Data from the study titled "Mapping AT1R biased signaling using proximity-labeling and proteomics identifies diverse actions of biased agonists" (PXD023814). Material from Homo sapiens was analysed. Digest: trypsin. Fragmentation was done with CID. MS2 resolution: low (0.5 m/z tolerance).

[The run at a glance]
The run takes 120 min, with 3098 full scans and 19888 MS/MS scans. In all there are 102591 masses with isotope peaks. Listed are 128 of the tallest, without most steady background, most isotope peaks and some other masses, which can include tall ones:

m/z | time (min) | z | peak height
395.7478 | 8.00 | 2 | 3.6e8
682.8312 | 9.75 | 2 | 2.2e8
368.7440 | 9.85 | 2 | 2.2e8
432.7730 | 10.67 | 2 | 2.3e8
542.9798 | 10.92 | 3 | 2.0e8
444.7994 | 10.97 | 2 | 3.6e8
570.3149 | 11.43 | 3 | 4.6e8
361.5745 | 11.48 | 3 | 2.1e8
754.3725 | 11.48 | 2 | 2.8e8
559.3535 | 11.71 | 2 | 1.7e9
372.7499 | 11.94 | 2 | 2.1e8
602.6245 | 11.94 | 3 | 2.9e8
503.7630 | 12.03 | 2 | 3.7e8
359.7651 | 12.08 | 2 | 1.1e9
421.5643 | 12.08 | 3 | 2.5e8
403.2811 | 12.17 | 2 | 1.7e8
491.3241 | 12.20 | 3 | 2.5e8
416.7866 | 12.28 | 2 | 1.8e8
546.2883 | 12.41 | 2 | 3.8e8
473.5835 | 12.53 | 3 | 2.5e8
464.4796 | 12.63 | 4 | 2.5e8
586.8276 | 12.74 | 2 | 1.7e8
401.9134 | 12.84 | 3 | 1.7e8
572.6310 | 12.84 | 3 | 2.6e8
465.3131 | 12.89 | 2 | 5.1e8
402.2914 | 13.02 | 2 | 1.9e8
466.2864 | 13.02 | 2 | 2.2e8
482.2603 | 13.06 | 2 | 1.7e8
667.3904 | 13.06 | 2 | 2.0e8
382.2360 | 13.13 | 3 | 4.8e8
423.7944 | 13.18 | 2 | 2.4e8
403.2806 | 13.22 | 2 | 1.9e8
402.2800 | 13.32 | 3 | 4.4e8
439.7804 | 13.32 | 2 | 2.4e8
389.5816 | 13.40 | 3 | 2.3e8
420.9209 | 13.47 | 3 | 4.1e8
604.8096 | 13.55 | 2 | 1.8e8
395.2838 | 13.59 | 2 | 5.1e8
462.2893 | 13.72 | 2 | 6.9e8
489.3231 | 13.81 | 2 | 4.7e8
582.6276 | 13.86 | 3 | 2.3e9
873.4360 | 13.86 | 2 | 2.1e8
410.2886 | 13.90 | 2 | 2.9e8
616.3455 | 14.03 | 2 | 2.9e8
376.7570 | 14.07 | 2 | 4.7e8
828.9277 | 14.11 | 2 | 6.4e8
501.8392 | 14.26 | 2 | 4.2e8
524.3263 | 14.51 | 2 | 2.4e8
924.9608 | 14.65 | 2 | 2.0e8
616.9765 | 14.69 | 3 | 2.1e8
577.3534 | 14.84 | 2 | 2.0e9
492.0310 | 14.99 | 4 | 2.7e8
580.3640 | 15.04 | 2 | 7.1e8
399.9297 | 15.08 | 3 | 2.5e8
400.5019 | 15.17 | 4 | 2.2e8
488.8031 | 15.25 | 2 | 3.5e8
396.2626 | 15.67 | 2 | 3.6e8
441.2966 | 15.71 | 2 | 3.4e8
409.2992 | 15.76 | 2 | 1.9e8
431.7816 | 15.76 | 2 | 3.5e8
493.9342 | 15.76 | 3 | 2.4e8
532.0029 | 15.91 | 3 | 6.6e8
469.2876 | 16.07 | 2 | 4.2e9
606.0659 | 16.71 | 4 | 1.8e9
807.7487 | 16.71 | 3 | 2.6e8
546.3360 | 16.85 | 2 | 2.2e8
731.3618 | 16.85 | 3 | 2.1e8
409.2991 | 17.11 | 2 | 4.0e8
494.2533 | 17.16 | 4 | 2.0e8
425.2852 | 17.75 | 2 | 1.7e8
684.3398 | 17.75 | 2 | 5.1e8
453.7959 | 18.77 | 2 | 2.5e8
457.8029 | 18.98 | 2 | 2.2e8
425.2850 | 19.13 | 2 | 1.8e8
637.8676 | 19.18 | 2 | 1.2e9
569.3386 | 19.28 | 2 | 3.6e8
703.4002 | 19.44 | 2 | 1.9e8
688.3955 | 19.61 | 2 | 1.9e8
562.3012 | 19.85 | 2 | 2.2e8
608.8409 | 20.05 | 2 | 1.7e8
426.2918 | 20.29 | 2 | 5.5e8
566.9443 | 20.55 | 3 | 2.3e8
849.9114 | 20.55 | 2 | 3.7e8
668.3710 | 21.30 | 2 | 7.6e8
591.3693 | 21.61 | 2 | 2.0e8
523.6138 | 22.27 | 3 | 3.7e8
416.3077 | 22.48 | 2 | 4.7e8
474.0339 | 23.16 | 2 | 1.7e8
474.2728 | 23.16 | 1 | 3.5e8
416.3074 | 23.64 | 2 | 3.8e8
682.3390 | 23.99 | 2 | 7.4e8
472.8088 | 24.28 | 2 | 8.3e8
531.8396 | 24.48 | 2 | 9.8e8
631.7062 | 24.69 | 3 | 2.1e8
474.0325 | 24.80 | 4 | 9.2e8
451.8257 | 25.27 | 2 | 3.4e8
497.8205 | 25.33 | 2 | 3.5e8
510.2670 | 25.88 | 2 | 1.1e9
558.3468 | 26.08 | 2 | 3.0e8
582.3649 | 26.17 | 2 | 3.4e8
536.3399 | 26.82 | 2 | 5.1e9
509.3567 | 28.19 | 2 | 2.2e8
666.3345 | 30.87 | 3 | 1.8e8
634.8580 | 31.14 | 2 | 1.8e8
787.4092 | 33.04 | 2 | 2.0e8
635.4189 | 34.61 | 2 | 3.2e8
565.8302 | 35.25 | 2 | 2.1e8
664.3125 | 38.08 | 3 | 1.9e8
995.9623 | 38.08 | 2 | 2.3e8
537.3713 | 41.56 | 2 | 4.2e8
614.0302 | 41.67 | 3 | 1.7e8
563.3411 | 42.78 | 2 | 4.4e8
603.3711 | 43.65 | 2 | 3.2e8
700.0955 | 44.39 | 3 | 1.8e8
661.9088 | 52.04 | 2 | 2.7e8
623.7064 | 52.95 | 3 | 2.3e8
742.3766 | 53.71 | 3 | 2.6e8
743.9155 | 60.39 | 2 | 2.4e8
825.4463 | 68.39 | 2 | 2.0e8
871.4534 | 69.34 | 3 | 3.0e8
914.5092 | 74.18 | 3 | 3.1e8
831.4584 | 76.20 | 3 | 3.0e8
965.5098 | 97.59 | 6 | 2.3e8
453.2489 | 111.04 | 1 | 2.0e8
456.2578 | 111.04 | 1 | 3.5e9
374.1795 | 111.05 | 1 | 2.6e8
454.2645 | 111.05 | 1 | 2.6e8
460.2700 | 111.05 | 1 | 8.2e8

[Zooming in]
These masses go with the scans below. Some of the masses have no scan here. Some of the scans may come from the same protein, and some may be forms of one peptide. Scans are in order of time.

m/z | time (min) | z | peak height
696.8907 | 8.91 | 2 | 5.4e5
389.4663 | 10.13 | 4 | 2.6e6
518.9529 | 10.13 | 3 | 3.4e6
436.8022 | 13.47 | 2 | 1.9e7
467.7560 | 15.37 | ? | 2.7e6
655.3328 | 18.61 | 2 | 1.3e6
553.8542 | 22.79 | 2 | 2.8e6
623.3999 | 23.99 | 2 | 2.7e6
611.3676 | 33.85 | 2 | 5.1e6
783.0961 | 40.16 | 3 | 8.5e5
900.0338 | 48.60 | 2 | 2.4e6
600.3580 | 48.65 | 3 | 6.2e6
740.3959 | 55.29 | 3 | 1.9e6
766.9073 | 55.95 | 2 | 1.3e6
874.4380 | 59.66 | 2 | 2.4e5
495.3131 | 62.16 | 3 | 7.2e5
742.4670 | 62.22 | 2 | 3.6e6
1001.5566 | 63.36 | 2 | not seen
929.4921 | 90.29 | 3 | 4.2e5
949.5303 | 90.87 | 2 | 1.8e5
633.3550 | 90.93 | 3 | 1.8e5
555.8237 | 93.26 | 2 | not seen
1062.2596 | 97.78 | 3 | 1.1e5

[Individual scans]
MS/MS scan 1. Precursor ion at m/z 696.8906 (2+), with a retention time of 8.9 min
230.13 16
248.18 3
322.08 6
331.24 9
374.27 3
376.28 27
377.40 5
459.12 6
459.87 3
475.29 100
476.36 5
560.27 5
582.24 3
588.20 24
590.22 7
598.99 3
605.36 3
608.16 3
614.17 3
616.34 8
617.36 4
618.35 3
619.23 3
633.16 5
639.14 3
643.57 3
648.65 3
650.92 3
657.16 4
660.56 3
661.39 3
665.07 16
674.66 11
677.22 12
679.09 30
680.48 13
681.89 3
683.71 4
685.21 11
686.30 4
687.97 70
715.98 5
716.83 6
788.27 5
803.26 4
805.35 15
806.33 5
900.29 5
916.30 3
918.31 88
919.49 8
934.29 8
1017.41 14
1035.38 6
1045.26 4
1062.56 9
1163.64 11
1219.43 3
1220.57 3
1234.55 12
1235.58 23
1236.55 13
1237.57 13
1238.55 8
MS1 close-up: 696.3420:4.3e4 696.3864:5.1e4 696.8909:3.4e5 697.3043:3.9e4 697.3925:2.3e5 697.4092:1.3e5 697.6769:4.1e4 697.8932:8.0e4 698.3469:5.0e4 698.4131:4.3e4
Peak annotations: {"376.28": "y1", "475.29": "y2", "590.22": "y3", "677.22": "y4", "805.35": "y5", "934.29": "y6", "1062.56": "y7", "331.24": "b1", "459.12": "b2", "588.20": "b3", "803.26": "b5", "918.31": "b6", "1017.41": "b7", "788.27": "y5-NH3", "916.30": "y6-H2O", "900.29": "b6-H2O", "560.27": "a3", "687.97": "precursor-H2O 2+", "377.40": "y1 M+1", "476.36": "y2 M+1", "806.33": "y5 M+1", "919.49": "b6 M+1"}
Proposed peptides: {"(tmt)-TQEQSDVK(tmt)": "99%"}

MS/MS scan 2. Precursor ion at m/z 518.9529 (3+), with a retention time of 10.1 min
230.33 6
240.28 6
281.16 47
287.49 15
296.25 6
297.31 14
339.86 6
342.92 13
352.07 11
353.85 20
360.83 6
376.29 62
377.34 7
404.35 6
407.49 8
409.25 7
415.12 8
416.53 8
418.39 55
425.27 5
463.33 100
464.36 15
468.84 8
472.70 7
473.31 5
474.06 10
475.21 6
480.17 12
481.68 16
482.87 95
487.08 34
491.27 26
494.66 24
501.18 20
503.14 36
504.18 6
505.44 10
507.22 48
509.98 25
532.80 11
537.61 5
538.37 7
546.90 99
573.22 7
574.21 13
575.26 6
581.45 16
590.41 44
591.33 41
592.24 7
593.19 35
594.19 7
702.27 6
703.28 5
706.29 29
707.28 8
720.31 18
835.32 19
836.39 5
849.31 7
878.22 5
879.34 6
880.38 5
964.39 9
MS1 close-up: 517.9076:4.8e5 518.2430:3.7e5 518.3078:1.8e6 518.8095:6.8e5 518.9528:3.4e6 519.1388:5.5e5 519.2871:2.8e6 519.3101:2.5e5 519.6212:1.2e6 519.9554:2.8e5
Peak annotations: {"376.29": "y1", "463.33": "y2", "591.33": "y3", "296.25": "y3 2+", "720.31": "y4", "849.31": "y5", "425.27": "y5 2+", "481.68": "y6 2+", "480.17": "b4", "593.19": "b5", "297.31": "b5 2+", "706.29": "b6", "353.85": "b6 2+", "835.32": "b7", "418.39": "b7 2+", "964.39": "b8", "482.87": "b8 2+", "546.90": "b9 2+", "590.41": "b10 2+", "573.22": "y3-H2O", "702.27": "y4-H2O", "472.70": "y6-H2O 2+", "574.21": "y3-NH3 or y8 2+", "377.34": "y1 M+1", "464.36": "y2 M+1", "592.24": "y3 M+1", "594.19": "b5 M+1", "707.28": "b6 M+1", "836.39": "b7 M+1"}
Proposed peptides: {"RDHALLEEQSK(tmt)": "99%"}

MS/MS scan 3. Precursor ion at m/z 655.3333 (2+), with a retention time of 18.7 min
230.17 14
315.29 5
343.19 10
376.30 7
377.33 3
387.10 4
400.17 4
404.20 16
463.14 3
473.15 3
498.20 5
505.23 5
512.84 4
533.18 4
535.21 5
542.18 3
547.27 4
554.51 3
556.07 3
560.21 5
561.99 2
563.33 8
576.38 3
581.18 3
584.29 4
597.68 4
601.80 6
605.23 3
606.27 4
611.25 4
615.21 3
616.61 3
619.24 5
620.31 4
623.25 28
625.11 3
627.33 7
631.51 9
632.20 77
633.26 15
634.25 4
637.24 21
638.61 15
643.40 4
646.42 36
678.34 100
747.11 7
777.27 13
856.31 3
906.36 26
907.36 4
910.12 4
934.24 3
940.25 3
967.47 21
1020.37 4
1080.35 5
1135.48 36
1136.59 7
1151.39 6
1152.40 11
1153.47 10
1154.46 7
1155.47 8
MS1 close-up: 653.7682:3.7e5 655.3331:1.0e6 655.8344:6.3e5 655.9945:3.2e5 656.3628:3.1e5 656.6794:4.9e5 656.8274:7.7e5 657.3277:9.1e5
Peak annotations: {"404.20": "y3", "533.18": "y4", "632.20": "y5", "967.47": "y8", "343.19": "b1", "400.17": "b2", "563.33": "b3", "678.34": "b4", "777.27": "b5", "906.36": "b6", "1020.37": "b7", "1135.48": "b8", "387.10": "y3-NH3", "615.21": "y5-NH3", "315.29": "a1", "535.21": "a3", "646.42": "precursor-H2O 2+", "633.26": "y5 M+1", "907.36": "b6 M+1", "1136.59": "b8 M+1"}
Proposed peptides: {"(tmt)-LGYDVENDR": "99%"}

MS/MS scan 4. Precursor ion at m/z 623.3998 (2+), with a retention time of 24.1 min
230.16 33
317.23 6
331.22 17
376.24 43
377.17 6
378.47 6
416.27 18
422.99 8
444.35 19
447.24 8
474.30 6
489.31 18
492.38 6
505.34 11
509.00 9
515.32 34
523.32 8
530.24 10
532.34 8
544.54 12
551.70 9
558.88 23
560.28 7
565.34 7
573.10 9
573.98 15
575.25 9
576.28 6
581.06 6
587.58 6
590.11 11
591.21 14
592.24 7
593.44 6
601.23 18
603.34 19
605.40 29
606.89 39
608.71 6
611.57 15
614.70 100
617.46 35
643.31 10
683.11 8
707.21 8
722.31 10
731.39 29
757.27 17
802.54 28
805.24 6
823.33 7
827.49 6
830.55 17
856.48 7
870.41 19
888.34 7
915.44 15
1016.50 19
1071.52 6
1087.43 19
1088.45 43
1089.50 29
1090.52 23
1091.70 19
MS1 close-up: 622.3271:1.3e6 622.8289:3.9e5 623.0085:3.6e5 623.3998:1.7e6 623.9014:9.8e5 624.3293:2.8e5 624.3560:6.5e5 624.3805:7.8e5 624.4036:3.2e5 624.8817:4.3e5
Peak annotations: {"376.24": "y1", "489.31": "y2", "617.46": "y3", "731.39": "y4", "830.55": "y5", "317.23": "b1", "416.27": "b2", "515.32": "b3", "757.27": "b5", "870.41": "b6", "614.70": "precursor-H2O 2+", "377.17": "y1 M+1"}
Proposed peptides: {"(tmt)-SVVNQLK(tmt)": "95%"}

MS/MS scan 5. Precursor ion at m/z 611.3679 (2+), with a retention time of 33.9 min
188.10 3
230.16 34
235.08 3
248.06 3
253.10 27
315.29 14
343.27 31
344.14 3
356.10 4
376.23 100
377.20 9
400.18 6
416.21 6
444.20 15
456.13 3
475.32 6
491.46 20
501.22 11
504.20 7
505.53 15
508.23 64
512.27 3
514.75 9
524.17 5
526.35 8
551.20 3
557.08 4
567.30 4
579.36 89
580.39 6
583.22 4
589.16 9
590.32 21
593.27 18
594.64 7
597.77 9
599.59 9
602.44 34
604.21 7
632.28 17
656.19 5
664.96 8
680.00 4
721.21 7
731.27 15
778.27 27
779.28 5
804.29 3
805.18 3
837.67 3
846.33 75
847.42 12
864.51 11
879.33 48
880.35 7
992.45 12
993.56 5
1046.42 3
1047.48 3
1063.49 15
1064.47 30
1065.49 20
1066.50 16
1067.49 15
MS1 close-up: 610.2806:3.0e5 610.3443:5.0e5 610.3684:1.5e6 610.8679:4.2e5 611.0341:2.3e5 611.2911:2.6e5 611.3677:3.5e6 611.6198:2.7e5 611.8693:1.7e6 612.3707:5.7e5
Peak annotations: {"376.23": "y1", "491.46": "y2", "590.32": "y3", "721.21": "y4", "778.27": "y5", "879.33": "y6", "343.27": "b1", "444.20": "b2", "501.22": "b3", "632.28": "b4", "731.27": "b5", "846.33": "b6", "315.29": "a1", "416.21": "a2", "602.44": "precursor-H2O 2+", "377.20": "y1 M+1", "779.28": "y5 M+1", "847.42": "b6 M+1", "880.35": "y6 M+1"}
Proposed peptides: {"(tmt)-LTGMVDK(tmt)": "99%"}

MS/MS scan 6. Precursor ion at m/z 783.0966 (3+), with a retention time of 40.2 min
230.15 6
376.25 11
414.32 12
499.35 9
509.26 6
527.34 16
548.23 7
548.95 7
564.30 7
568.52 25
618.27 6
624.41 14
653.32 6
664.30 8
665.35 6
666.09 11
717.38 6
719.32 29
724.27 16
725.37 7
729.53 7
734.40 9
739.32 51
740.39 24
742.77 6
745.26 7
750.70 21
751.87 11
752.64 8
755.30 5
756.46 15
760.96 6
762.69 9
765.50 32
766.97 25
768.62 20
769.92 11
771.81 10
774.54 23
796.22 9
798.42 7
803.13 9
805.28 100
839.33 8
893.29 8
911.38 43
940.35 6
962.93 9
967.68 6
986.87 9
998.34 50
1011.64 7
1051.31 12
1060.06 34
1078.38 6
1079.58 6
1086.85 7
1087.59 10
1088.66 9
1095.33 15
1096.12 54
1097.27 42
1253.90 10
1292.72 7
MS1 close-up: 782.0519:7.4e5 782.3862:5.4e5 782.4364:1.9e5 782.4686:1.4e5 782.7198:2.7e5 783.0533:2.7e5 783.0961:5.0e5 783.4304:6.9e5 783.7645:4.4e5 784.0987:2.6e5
Peak annotations: {"376.25": "y1", "564.30": "y3", "839.33": "y6", "940.35": "y7", "805.28": "y13 2+", "911.38": "y15 2+", "967.68": "y16 2+", "414.32": "b2", "527.34": "b3", "624.41": "b4", "739.32": "b5", "548.23": "b8 2+", "798.42": "b13 2+", "986.87": "b17 2+", "734.40": "y5-H2O", "509.26": "b3-H2O", "499.35": "a3 or y12 3+", "740.39": "b5 M+1"}
Proposed peptides: {"(tmt)-PSLPDLSRPNTTSSTGMK(tmt)": "99%"}

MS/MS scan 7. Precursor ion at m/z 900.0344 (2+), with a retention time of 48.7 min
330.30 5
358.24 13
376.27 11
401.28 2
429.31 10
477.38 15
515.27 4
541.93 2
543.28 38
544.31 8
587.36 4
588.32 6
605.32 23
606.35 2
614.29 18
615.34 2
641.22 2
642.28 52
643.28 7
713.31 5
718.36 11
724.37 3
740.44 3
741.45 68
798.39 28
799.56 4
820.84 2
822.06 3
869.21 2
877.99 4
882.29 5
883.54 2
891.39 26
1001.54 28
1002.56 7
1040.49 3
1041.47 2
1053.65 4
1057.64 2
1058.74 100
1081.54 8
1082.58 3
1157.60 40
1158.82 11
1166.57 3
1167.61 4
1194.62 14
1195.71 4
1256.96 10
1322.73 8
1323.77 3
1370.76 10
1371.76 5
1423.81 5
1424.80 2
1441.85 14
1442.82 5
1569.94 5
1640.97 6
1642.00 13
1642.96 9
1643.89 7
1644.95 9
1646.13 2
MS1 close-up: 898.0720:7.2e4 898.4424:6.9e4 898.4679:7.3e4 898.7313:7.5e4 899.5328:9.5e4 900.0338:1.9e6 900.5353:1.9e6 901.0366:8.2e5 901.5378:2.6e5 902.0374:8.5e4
Peak annotations: {"376.27": "y1", "477.38": "y2", "605.32": "y3", "718.36": "y4", "1001.54": "y6", "1058.74": "y7", "1157.60": "y8", "1370.76": "y10", "1441.85": "y11", "358.24": "b1", "429.31": "b2", "543.28": "b3", "642.28": "b4", "741.45": "b5", "798.39": "b6", "1081.54": "b8", "1194.62": "b9", "1322.73": "b10", "587.36": "y3-H2O", "588.32": "y3-NH3", "1040.49": "y7-H2O", "724.37": "b5-NH3", "330.30": "a1", "401.28": "a2", "515.27": "a3", "614.29": "a4", "1053.65": "a8", "1166.57": "a9", "544.31": "b3 M+1", "606.35": "y3 M+1", "643.28": "b4 M+1", "799.56": "b6 M+1", "1002.56": "y6 M+1", "1082.58": "b8 M+1", "1195.71": "b9 M+1", "1323.77": "b10 M+1", "1371.76": "y10 M+1", "1442.82": "y11 M+1"}
Proposed peptides: {"(tmt)-QANVVGPWIQTK(tmt)": "99%"}

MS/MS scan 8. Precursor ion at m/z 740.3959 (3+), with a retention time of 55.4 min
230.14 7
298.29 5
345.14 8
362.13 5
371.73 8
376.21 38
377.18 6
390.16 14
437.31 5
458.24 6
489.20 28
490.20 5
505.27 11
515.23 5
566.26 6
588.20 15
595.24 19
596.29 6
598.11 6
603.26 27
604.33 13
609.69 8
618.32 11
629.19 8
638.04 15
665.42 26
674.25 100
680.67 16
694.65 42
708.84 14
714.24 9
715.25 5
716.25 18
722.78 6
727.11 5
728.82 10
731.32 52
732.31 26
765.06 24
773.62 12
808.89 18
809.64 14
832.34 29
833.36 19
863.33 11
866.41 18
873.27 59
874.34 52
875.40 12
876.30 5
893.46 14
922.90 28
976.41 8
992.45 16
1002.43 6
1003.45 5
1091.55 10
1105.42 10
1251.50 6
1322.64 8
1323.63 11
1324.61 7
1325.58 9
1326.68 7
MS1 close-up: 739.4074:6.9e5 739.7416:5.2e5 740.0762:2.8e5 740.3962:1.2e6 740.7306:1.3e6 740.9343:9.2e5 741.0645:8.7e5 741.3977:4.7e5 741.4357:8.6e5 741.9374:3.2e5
Peak annotations: {"376.21": "y1", "489.20": "y2", "603.26": "y3", "674.25": "y4", "731.32": "y5", "832.34": "y6", "1002.43": "y8", "588.20": "y14 3+", "345.14": "b1", "458.24": "b2", "595.24": "b3", "298.29": "b3 2+", "371.73": "b4 2+", "873.27": "b5", "437.31": "b5 2+", "609.69": "b8 2+", "638.04": "b9 2+", "694.65": "b10 2+", "773.62": "b12 2+", "808.89": "b13 2+", "922.90": "b15 2+", "714.24": "a4 or y5-NH3", "377.18": "y1 M+1", "490.20": "y2 M+1", "596.29": "b3 M+1", "604.33": "y3 M+1", "732.31": "y5 M+1", "833.36": "y6 M+1"}
Proposed peptides: {"(tmt)-DIHFMPC(cam)SGLTGANLK(tmt)": "65%", "(tmt)-DIHFMPC(cam)SGLTGANIK(tmt)": "30%"}
I/L variants: identical fragment masses.

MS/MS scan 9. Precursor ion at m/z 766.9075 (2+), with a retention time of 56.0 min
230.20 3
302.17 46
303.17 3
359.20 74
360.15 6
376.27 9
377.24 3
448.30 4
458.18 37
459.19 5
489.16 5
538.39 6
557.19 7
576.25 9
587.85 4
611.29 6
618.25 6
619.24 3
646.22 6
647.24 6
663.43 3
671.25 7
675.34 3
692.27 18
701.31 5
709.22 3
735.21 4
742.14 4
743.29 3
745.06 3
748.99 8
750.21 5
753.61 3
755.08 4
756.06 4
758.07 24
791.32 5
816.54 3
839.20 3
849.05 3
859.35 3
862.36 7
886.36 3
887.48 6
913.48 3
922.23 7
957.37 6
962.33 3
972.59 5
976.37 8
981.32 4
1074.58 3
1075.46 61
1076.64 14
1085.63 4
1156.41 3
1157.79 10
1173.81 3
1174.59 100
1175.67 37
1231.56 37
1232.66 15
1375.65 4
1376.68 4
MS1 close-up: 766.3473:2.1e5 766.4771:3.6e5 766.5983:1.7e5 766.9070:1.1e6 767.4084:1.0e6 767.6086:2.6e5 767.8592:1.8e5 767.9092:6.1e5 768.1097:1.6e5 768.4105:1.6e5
Peak annotations: {"302.17": "y2", "359.20": "y3", "458.18": "y4", "557.19": "y5", "671.25": "y6", "957.37": "y9", "576.25": "b3", "791.32": "b5", "862.36": "b6", "976.37": "b7", "1075.46": "b8", "1174.59": "b9", "1231.56": "b10", "646.22": "b4-NH3", "758.07": "precursor-H2O 2+", "360.15": "y3 M+1", "459.19": "y4 M+1", "1076.64": "b8 M+1", "1175.67": "b9 M+1", "1232.66": "b10 M+1"}
Proposed peptides: {"(tmt)-QFASQANVVGPW": "95%"}

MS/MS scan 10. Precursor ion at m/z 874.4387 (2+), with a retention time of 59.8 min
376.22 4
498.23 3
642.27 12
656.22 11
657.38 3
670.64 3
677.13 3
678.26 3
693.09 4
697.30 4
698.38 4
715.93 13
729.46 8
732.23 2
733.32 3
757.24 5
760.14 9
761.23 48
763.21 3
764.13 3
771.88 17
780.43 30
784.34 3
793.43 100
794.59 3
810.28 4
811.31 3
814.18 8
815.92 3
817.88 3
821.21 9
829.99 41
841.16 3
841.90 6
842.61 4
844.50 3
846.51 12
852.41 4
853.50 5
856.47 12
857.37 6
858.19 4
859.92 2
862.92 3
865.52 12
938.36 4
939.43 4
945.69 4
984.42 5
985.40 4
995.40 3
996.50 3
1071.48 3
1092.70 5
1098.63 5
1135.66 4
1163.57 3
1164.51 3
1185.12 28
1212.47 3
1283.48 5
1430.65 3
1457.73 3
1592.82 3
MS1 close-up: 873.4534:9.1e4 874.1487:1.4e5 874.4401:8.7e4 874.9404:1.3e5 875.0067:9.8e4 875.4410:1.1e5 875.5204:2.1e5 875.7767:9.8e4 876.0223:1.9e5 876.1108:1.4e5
Peak annotations: {"764.13": "y7", "656.22": "b4", "757.24": "b5", "984.42": "b7", "1098.63": "b8", "1212.47": "b9", "1283.48": "b10", "1430.65": "b11", "853.50": "b6-H2O", "865.52": "precursor-H2O 2+", "657.38": "b4 M+1", "985.40": "b7 M+1"}
Proposed peptides: {"(tmt)-DDPVTNLNNAFEVA": "90%"}

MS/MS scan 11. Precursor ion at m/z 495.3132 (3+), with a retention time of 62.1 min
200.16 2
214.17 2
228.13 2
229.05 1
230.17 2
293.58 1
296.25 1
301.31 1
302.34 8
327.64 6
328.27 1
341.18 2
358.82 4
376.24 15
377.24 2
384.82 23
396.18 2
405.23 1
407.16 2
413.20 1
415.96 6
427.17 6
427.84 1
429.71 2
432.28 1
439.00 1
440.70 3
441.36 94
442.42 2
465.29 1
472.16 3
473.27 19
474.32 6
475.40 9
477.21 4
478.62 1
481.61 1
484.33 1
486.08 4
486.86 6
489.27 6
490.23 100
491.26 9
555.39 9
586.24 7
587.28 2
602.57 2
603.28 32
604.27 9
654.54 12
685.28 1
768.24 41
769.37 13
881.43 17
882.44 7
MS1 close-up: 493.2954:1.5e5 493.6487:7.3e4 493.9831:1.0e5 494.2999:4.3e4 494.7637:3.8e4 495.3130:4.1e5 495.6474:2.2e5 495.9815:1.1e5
Peak annotations: {"376.24": "y1", "490.23": "y2", "603.28": "y3", "302.34": "y3 2+", "358.82": "y4 2+", "415.96": "y5 2+", "327.64": "b4 2+", "768.24": "b5", "384.82": "b5 2+", "881.43": "b6", "441.36": "b6 2+", "472.16": "y2-H2O", "473.27": "y2-NH3", "586.24": "y3-NH3", "377.24": "y1 M+1", "474.32": "y2-NH3 M+1", "491.26": "y2 M+1", "587.28": "y3-NH3 M+1", "604.27": "y3 M+1", "769.37": "b5 M+1", "882.44": "b6 M+1"}
Proposed peptides: {"(tmt)-DPLVNLINK(tmt)": "99%"}

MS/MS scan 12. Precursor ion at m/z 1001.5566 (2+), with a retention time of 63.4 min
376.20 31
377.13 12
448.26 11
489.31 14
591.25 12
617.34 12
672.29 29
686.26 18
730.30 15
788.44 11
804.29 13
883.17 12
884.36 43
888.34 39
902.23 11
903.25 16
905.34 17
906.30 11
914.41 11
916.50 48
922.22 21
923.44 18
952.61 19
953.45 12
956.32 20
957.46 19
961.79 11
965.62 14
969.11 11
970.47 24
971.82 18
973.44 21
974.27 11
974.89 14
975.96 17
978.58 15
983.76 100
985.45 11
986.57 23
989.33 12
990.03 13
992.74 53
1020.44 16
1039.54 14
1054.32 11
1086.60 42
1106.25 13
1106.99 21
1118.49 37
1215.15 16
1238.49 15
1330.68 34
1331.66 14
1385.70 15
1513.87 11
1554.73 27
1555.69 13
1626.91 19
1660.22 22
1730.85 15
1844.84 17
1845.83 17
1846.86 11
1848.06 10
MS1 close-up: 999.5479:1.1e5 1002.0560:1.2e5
Peak annotations: {"376.20": "y1", "489.31": "y2", "617.34": "y3", "730.30": "y4", "916.50": "y5", "1118.49": "y7", "1330.68": "y9", "672.29": "b4", "884.36": "b6", "1086.60": "b8", "1385.70": "b10", "1513.87": "b11", "1626.91": "b12", "992.74": "precursor-H2O 2+", "1331.66": "y9 M+1"}
Proposed peptides: {"(tmt)-LNNTPDSDWLQLK(tmt)": "99%"}

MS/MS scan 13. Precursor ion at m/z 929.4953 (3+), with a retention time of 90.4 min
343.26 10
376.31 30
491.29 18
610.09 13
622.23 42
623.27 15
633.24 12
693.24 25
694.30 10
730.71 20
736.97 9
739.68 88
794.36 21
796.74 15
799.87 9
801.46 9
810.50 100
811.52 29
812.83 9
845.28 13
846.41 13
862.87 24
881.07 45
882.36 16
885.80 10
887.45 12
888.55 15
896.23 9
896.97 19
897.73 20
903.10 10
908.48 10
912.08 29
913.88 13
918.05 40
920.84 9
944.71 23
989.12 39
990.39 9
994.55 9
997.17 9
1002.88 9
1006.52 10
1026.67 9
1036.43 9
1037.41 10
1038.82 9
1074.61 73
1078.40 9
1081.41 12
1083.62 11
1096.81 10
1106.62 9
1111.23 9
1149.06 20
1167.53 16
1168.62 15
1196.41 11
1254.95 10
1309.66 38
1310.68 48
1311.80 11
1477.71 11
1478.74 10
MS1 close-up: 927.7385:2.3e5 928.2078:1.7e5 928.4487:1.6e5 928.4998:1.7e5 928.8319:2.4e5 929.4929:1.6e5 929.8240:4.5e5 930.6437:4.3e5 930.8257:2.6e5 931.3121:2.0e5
Peak annotations: {"376.31": "y1", "491.29": "y2", "622.23": "y3", "693.24": "y4", "794.36": "y5", "881.07": "y6", "994.55": "y7", "1477.71": "y13", "739.68": "y13 2+", "989.12": "y17 2+", "343.26": "b1", "810.50": "b5", "1036.43": "b7", "1196.41": "b8", "1309.66": "b9", "796.74": "b13 2+", "896.97": "b15 2+", "997.17": "b17 2+", "1149.06": "b20 2+", "1081.41": "y8 or y19 2+", "623.27": "y3 M+1", "694.30": "y4 M+1", "811.52": "b5 M+1", "1478.74": "y13 M+1"}
Proposed peptides: {"(tmt)-IPWLAPEC(cam)LPGGANSLSTAMDK(tmt)": "99%"}

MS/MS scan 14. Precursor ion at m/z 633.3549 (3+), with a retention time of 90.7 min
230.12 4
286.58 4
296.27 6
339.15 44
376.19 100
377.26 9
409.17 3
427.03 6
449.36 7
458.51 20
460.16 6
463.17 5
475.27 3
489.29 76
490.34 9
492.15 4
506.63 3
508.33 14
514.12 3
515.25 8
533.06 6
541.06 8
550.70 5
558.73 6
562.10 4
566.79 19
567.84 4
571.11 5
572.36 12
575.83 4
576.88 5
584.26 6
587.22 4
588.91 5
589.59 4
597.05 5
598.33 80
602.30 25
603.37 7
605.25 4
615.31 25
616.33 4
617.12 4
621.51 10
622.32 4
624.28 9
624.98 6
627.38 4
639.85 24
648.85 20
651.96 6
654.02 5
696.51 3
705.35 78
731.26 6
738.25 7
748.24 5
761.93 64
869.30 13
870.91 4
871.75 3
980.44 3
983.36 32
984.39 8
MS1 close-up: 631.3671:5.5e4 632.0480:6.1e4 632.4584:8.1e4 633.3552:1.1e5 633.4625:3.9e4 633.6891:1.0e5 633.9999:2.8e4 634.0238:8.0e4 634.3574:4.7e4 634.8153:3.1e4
Peak annotations: {"376.19": "y1", "489.29": "y2", "602.30": "y3", "458.51": "y6 2+", "515.25": "y7 2+", "738.25": "b4", "869.30": "b5", "983.36": "b6", "492.15": "b6 2+", "648.85": "b9 2+", "705.35": "b10 2+", "761.93": "b11 2+", "621.51": "y9-H2O 2+", "639.85": "b9-H2O 2+", "377.26": "y1 M+1", "490.34": "y2 M+1", "603.37": "y3 M+1", "984.39": "b6 M+1"}
Proposed peptides: {"(tmt)-FFDVMNPSEILK(tmt)": "99%"}

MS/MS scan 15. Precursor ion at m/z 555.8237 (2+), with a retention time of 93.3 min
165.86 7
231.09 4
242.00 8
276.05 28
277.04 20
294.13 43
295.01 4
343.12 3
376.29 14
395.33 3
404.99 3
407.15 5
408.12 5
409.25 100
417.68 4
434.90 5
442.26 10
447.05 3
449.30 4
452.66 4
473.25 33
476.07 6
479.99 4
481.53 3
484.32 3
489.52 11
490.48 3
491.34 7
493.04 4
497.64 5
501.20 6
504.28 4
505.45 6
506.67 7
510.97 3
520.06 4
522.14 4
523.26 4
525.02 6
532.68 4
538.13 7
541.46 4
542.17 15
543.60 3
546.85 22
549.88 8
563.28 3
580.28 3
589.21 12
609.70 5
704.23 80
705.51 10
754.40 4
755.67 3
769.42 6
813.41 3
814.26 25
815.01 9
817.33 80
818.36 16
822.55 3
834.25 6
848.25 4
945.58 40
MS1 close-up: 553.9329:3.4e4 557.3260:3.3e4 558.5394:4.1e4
Peak annotations: {"165.86": "y1", "294.13": "y2", "407.15": "y3", "522.14": "y4", "343.12": "b1", "442.26": "b2", "589.21": "b3", "704.23": "b4", "817.33": "b5", "945.58": "b6", "276.05": "y2-H2O", "546.85": "precursor-H2O 2+", "818.36": "b5 M+1"}
Proposed peptides: {"(tmt)-IVFDIQF": "99%"}

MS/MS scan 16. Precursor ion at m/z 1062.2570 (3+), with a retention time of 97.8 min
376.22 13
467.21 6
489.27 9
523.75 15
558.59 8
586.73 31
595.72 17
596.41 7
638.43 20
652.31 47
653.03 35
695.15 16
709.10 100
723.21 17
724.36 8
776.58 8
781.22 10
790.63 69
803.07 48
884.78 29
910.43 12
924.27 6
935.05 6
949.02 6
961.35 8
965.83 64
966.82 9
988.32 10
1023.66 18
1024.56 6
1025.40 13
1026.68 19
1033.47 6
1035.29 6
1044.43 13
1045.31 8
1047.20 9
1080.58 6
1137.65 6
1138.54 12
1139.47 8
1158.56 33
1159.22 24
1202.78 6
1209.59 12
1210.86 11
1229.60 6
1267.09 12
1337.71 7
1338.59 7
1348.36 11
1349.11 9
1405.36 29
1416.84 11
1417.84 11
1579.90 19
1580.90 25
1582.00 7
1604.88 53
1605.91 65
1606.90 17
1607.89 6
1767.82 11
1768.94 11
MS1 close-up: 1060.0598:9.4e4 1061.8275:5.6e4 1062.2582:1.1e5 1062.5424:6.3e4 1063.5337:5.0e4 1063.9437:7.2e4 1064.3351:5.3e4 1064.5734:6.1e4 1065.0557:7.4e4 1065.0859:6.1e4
Peak annotations: {"376.22": "y1", "489.27": "y2", "652.31": "y3", "781.22": "y4", "910.43": "y5", "1025.40": "y6", "1138.54": "y7", "1209.59": "y8", "1605.91": "y12", "803.07": "y12 2+", "884.78": "y13 2+", "1026.68": "y16 2+", "723.21": "b4", "467.21": "b6 2+", "523.75": "b7 2+", "595.72": "b9 2+", "1416.84": "b11", "709.10": "b11 2+", "1579.90": "b12", "790.63": "b12 2+", "924.27": "b15 2+", "988.32": "b16 2+", "1080.58": "b18 2+", "1202.78": "b20 2+", "1267.09": "b21 2+", "1405.36": "b23 2+ or y23-H2O 2+", "724.36": "b4 M+1", "1139.47": "y7 M+1", "1417.84": "b11 M+1", "1606.90": "y12 M+1"}
Proposed peptides: {"(tmt)-QVEHPLLSGLLYPGLQ(deam)ALDEEYLK(tmt)": "65%", "(tmt)-Q(deam)VEHPLLSGLLYPGLQALDEEYLK(tmt)": "5%"}
Same sequence; the site is what is uncertain.

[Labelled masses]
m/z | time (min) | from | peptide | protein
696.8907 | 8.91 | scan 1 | (tmt)-TQEQSDVK(tmt) | SLC39A10
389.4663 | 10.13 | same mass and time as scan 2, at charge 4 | RDHALLEEQSK(tmt) | ACTN4
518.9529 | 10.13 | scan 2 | RDHALLEEQSK(tmt) | ACTN4
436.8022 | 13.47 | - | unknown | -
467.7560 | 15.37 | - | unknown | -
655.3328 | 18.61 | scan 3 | (tmt)-LGYDVENDR | ACTN4
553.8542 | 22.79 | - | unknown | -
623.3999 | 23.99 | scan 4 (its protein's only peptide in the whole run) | (tmt)-SVVNQLK(tmt) | CEP350 (rests on one peptide)
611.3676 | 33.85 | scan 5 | (tmt)-LTGMVDK(tmt) | GSPT1 (or a close relative)
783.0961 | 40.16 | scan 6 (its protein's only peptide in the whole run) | (tmt)-PSLPDLSRPNTTSSTGMK(tmt) | WIPF2 (rests on one peptide)
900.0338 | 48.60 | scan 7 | (tmt)-QANVVGPWIQTK(tmt) | ACTN4
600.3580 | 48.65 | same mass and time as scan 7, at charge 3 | (tmt)-QANVVGPWIQTK(tmt) | ACTN4
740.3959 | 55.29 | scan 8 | (tmt)-DIHFMPC(cam)SGLTGANLK(tmt) (I or L uncertain) | GSPT1 (or a close relative)
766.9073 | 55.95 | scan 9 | (tmt)-QFASQANVVGPW | ACTN4
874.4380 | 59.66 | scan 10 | (tmt)-DDPVTNLNNAFEVA | ACTN4
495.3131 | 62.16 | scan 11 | (tmt)-DPLVNLINK(tmt) | SCARB1 (or a close relative)
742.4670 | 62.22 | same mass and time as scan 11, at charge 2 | (tmt)-DPLVNLINK(tmt) | SCARB1 (or a close relative)
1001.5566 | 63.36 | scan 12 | (tmt)-LNNTPDSDWLQLK(tmt) | SLC39A10
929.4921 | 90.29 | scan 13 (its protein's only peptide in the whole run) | (tmt)-IPWLAPEC(cam)LPGGANSLSTAMDK(tmt) | TYK2 (rests on one peptide)
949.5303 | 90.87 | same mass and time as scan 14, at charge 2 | (tmt)-FFDVMNPSEILK(tmt) | SCARB1 (or a close relative)
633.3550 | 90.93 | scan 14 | (tmt)-FFDVMNPSEILK(tmt) | SCARB1 (or a close relative)
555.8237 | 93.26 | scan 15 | (tmt)-IVFDIQF | SLC39A10
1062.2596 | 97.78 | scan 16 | (tmt)-QVEHPLLSGLLYPGLQ(deam)ALDEEYLK(tmt) (uncertain) | YARS1, if the peptide is right

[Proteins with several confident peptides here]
- Scans 1, 12 and 15: 3 peptides of Zinc transporter ZIP10 (SLC39A10, Q9ULF5). These scans cover residues 220-227, 550-562 and 825-831 of its 831 residues.
- Scans 2, 3, 7, 9 and 10: 5 peptides of Alpha-actinin-4 (ACTN4, O43707). These scans cover residues 218-231, 633-643, 653-668 and 797-805 of its 911 residues.
- Scans 5 and 8: 2 peptides of Eukaryotic peptide chain release factor GTP-binding subunit ERF3A (GSPT1, P15170). These scans cover residues 97-103 and 255-270 of its 499 residues. Each could also come from a close relative.
- Scans 11 and 14: 2 peptides of Isoform 1 of Scavenger receptor class B member 1 (SCARB1, Q8WTV0-2). These scans cover residues 69-80 and 185-193 of its 509 residues. Each could also come from a close relative.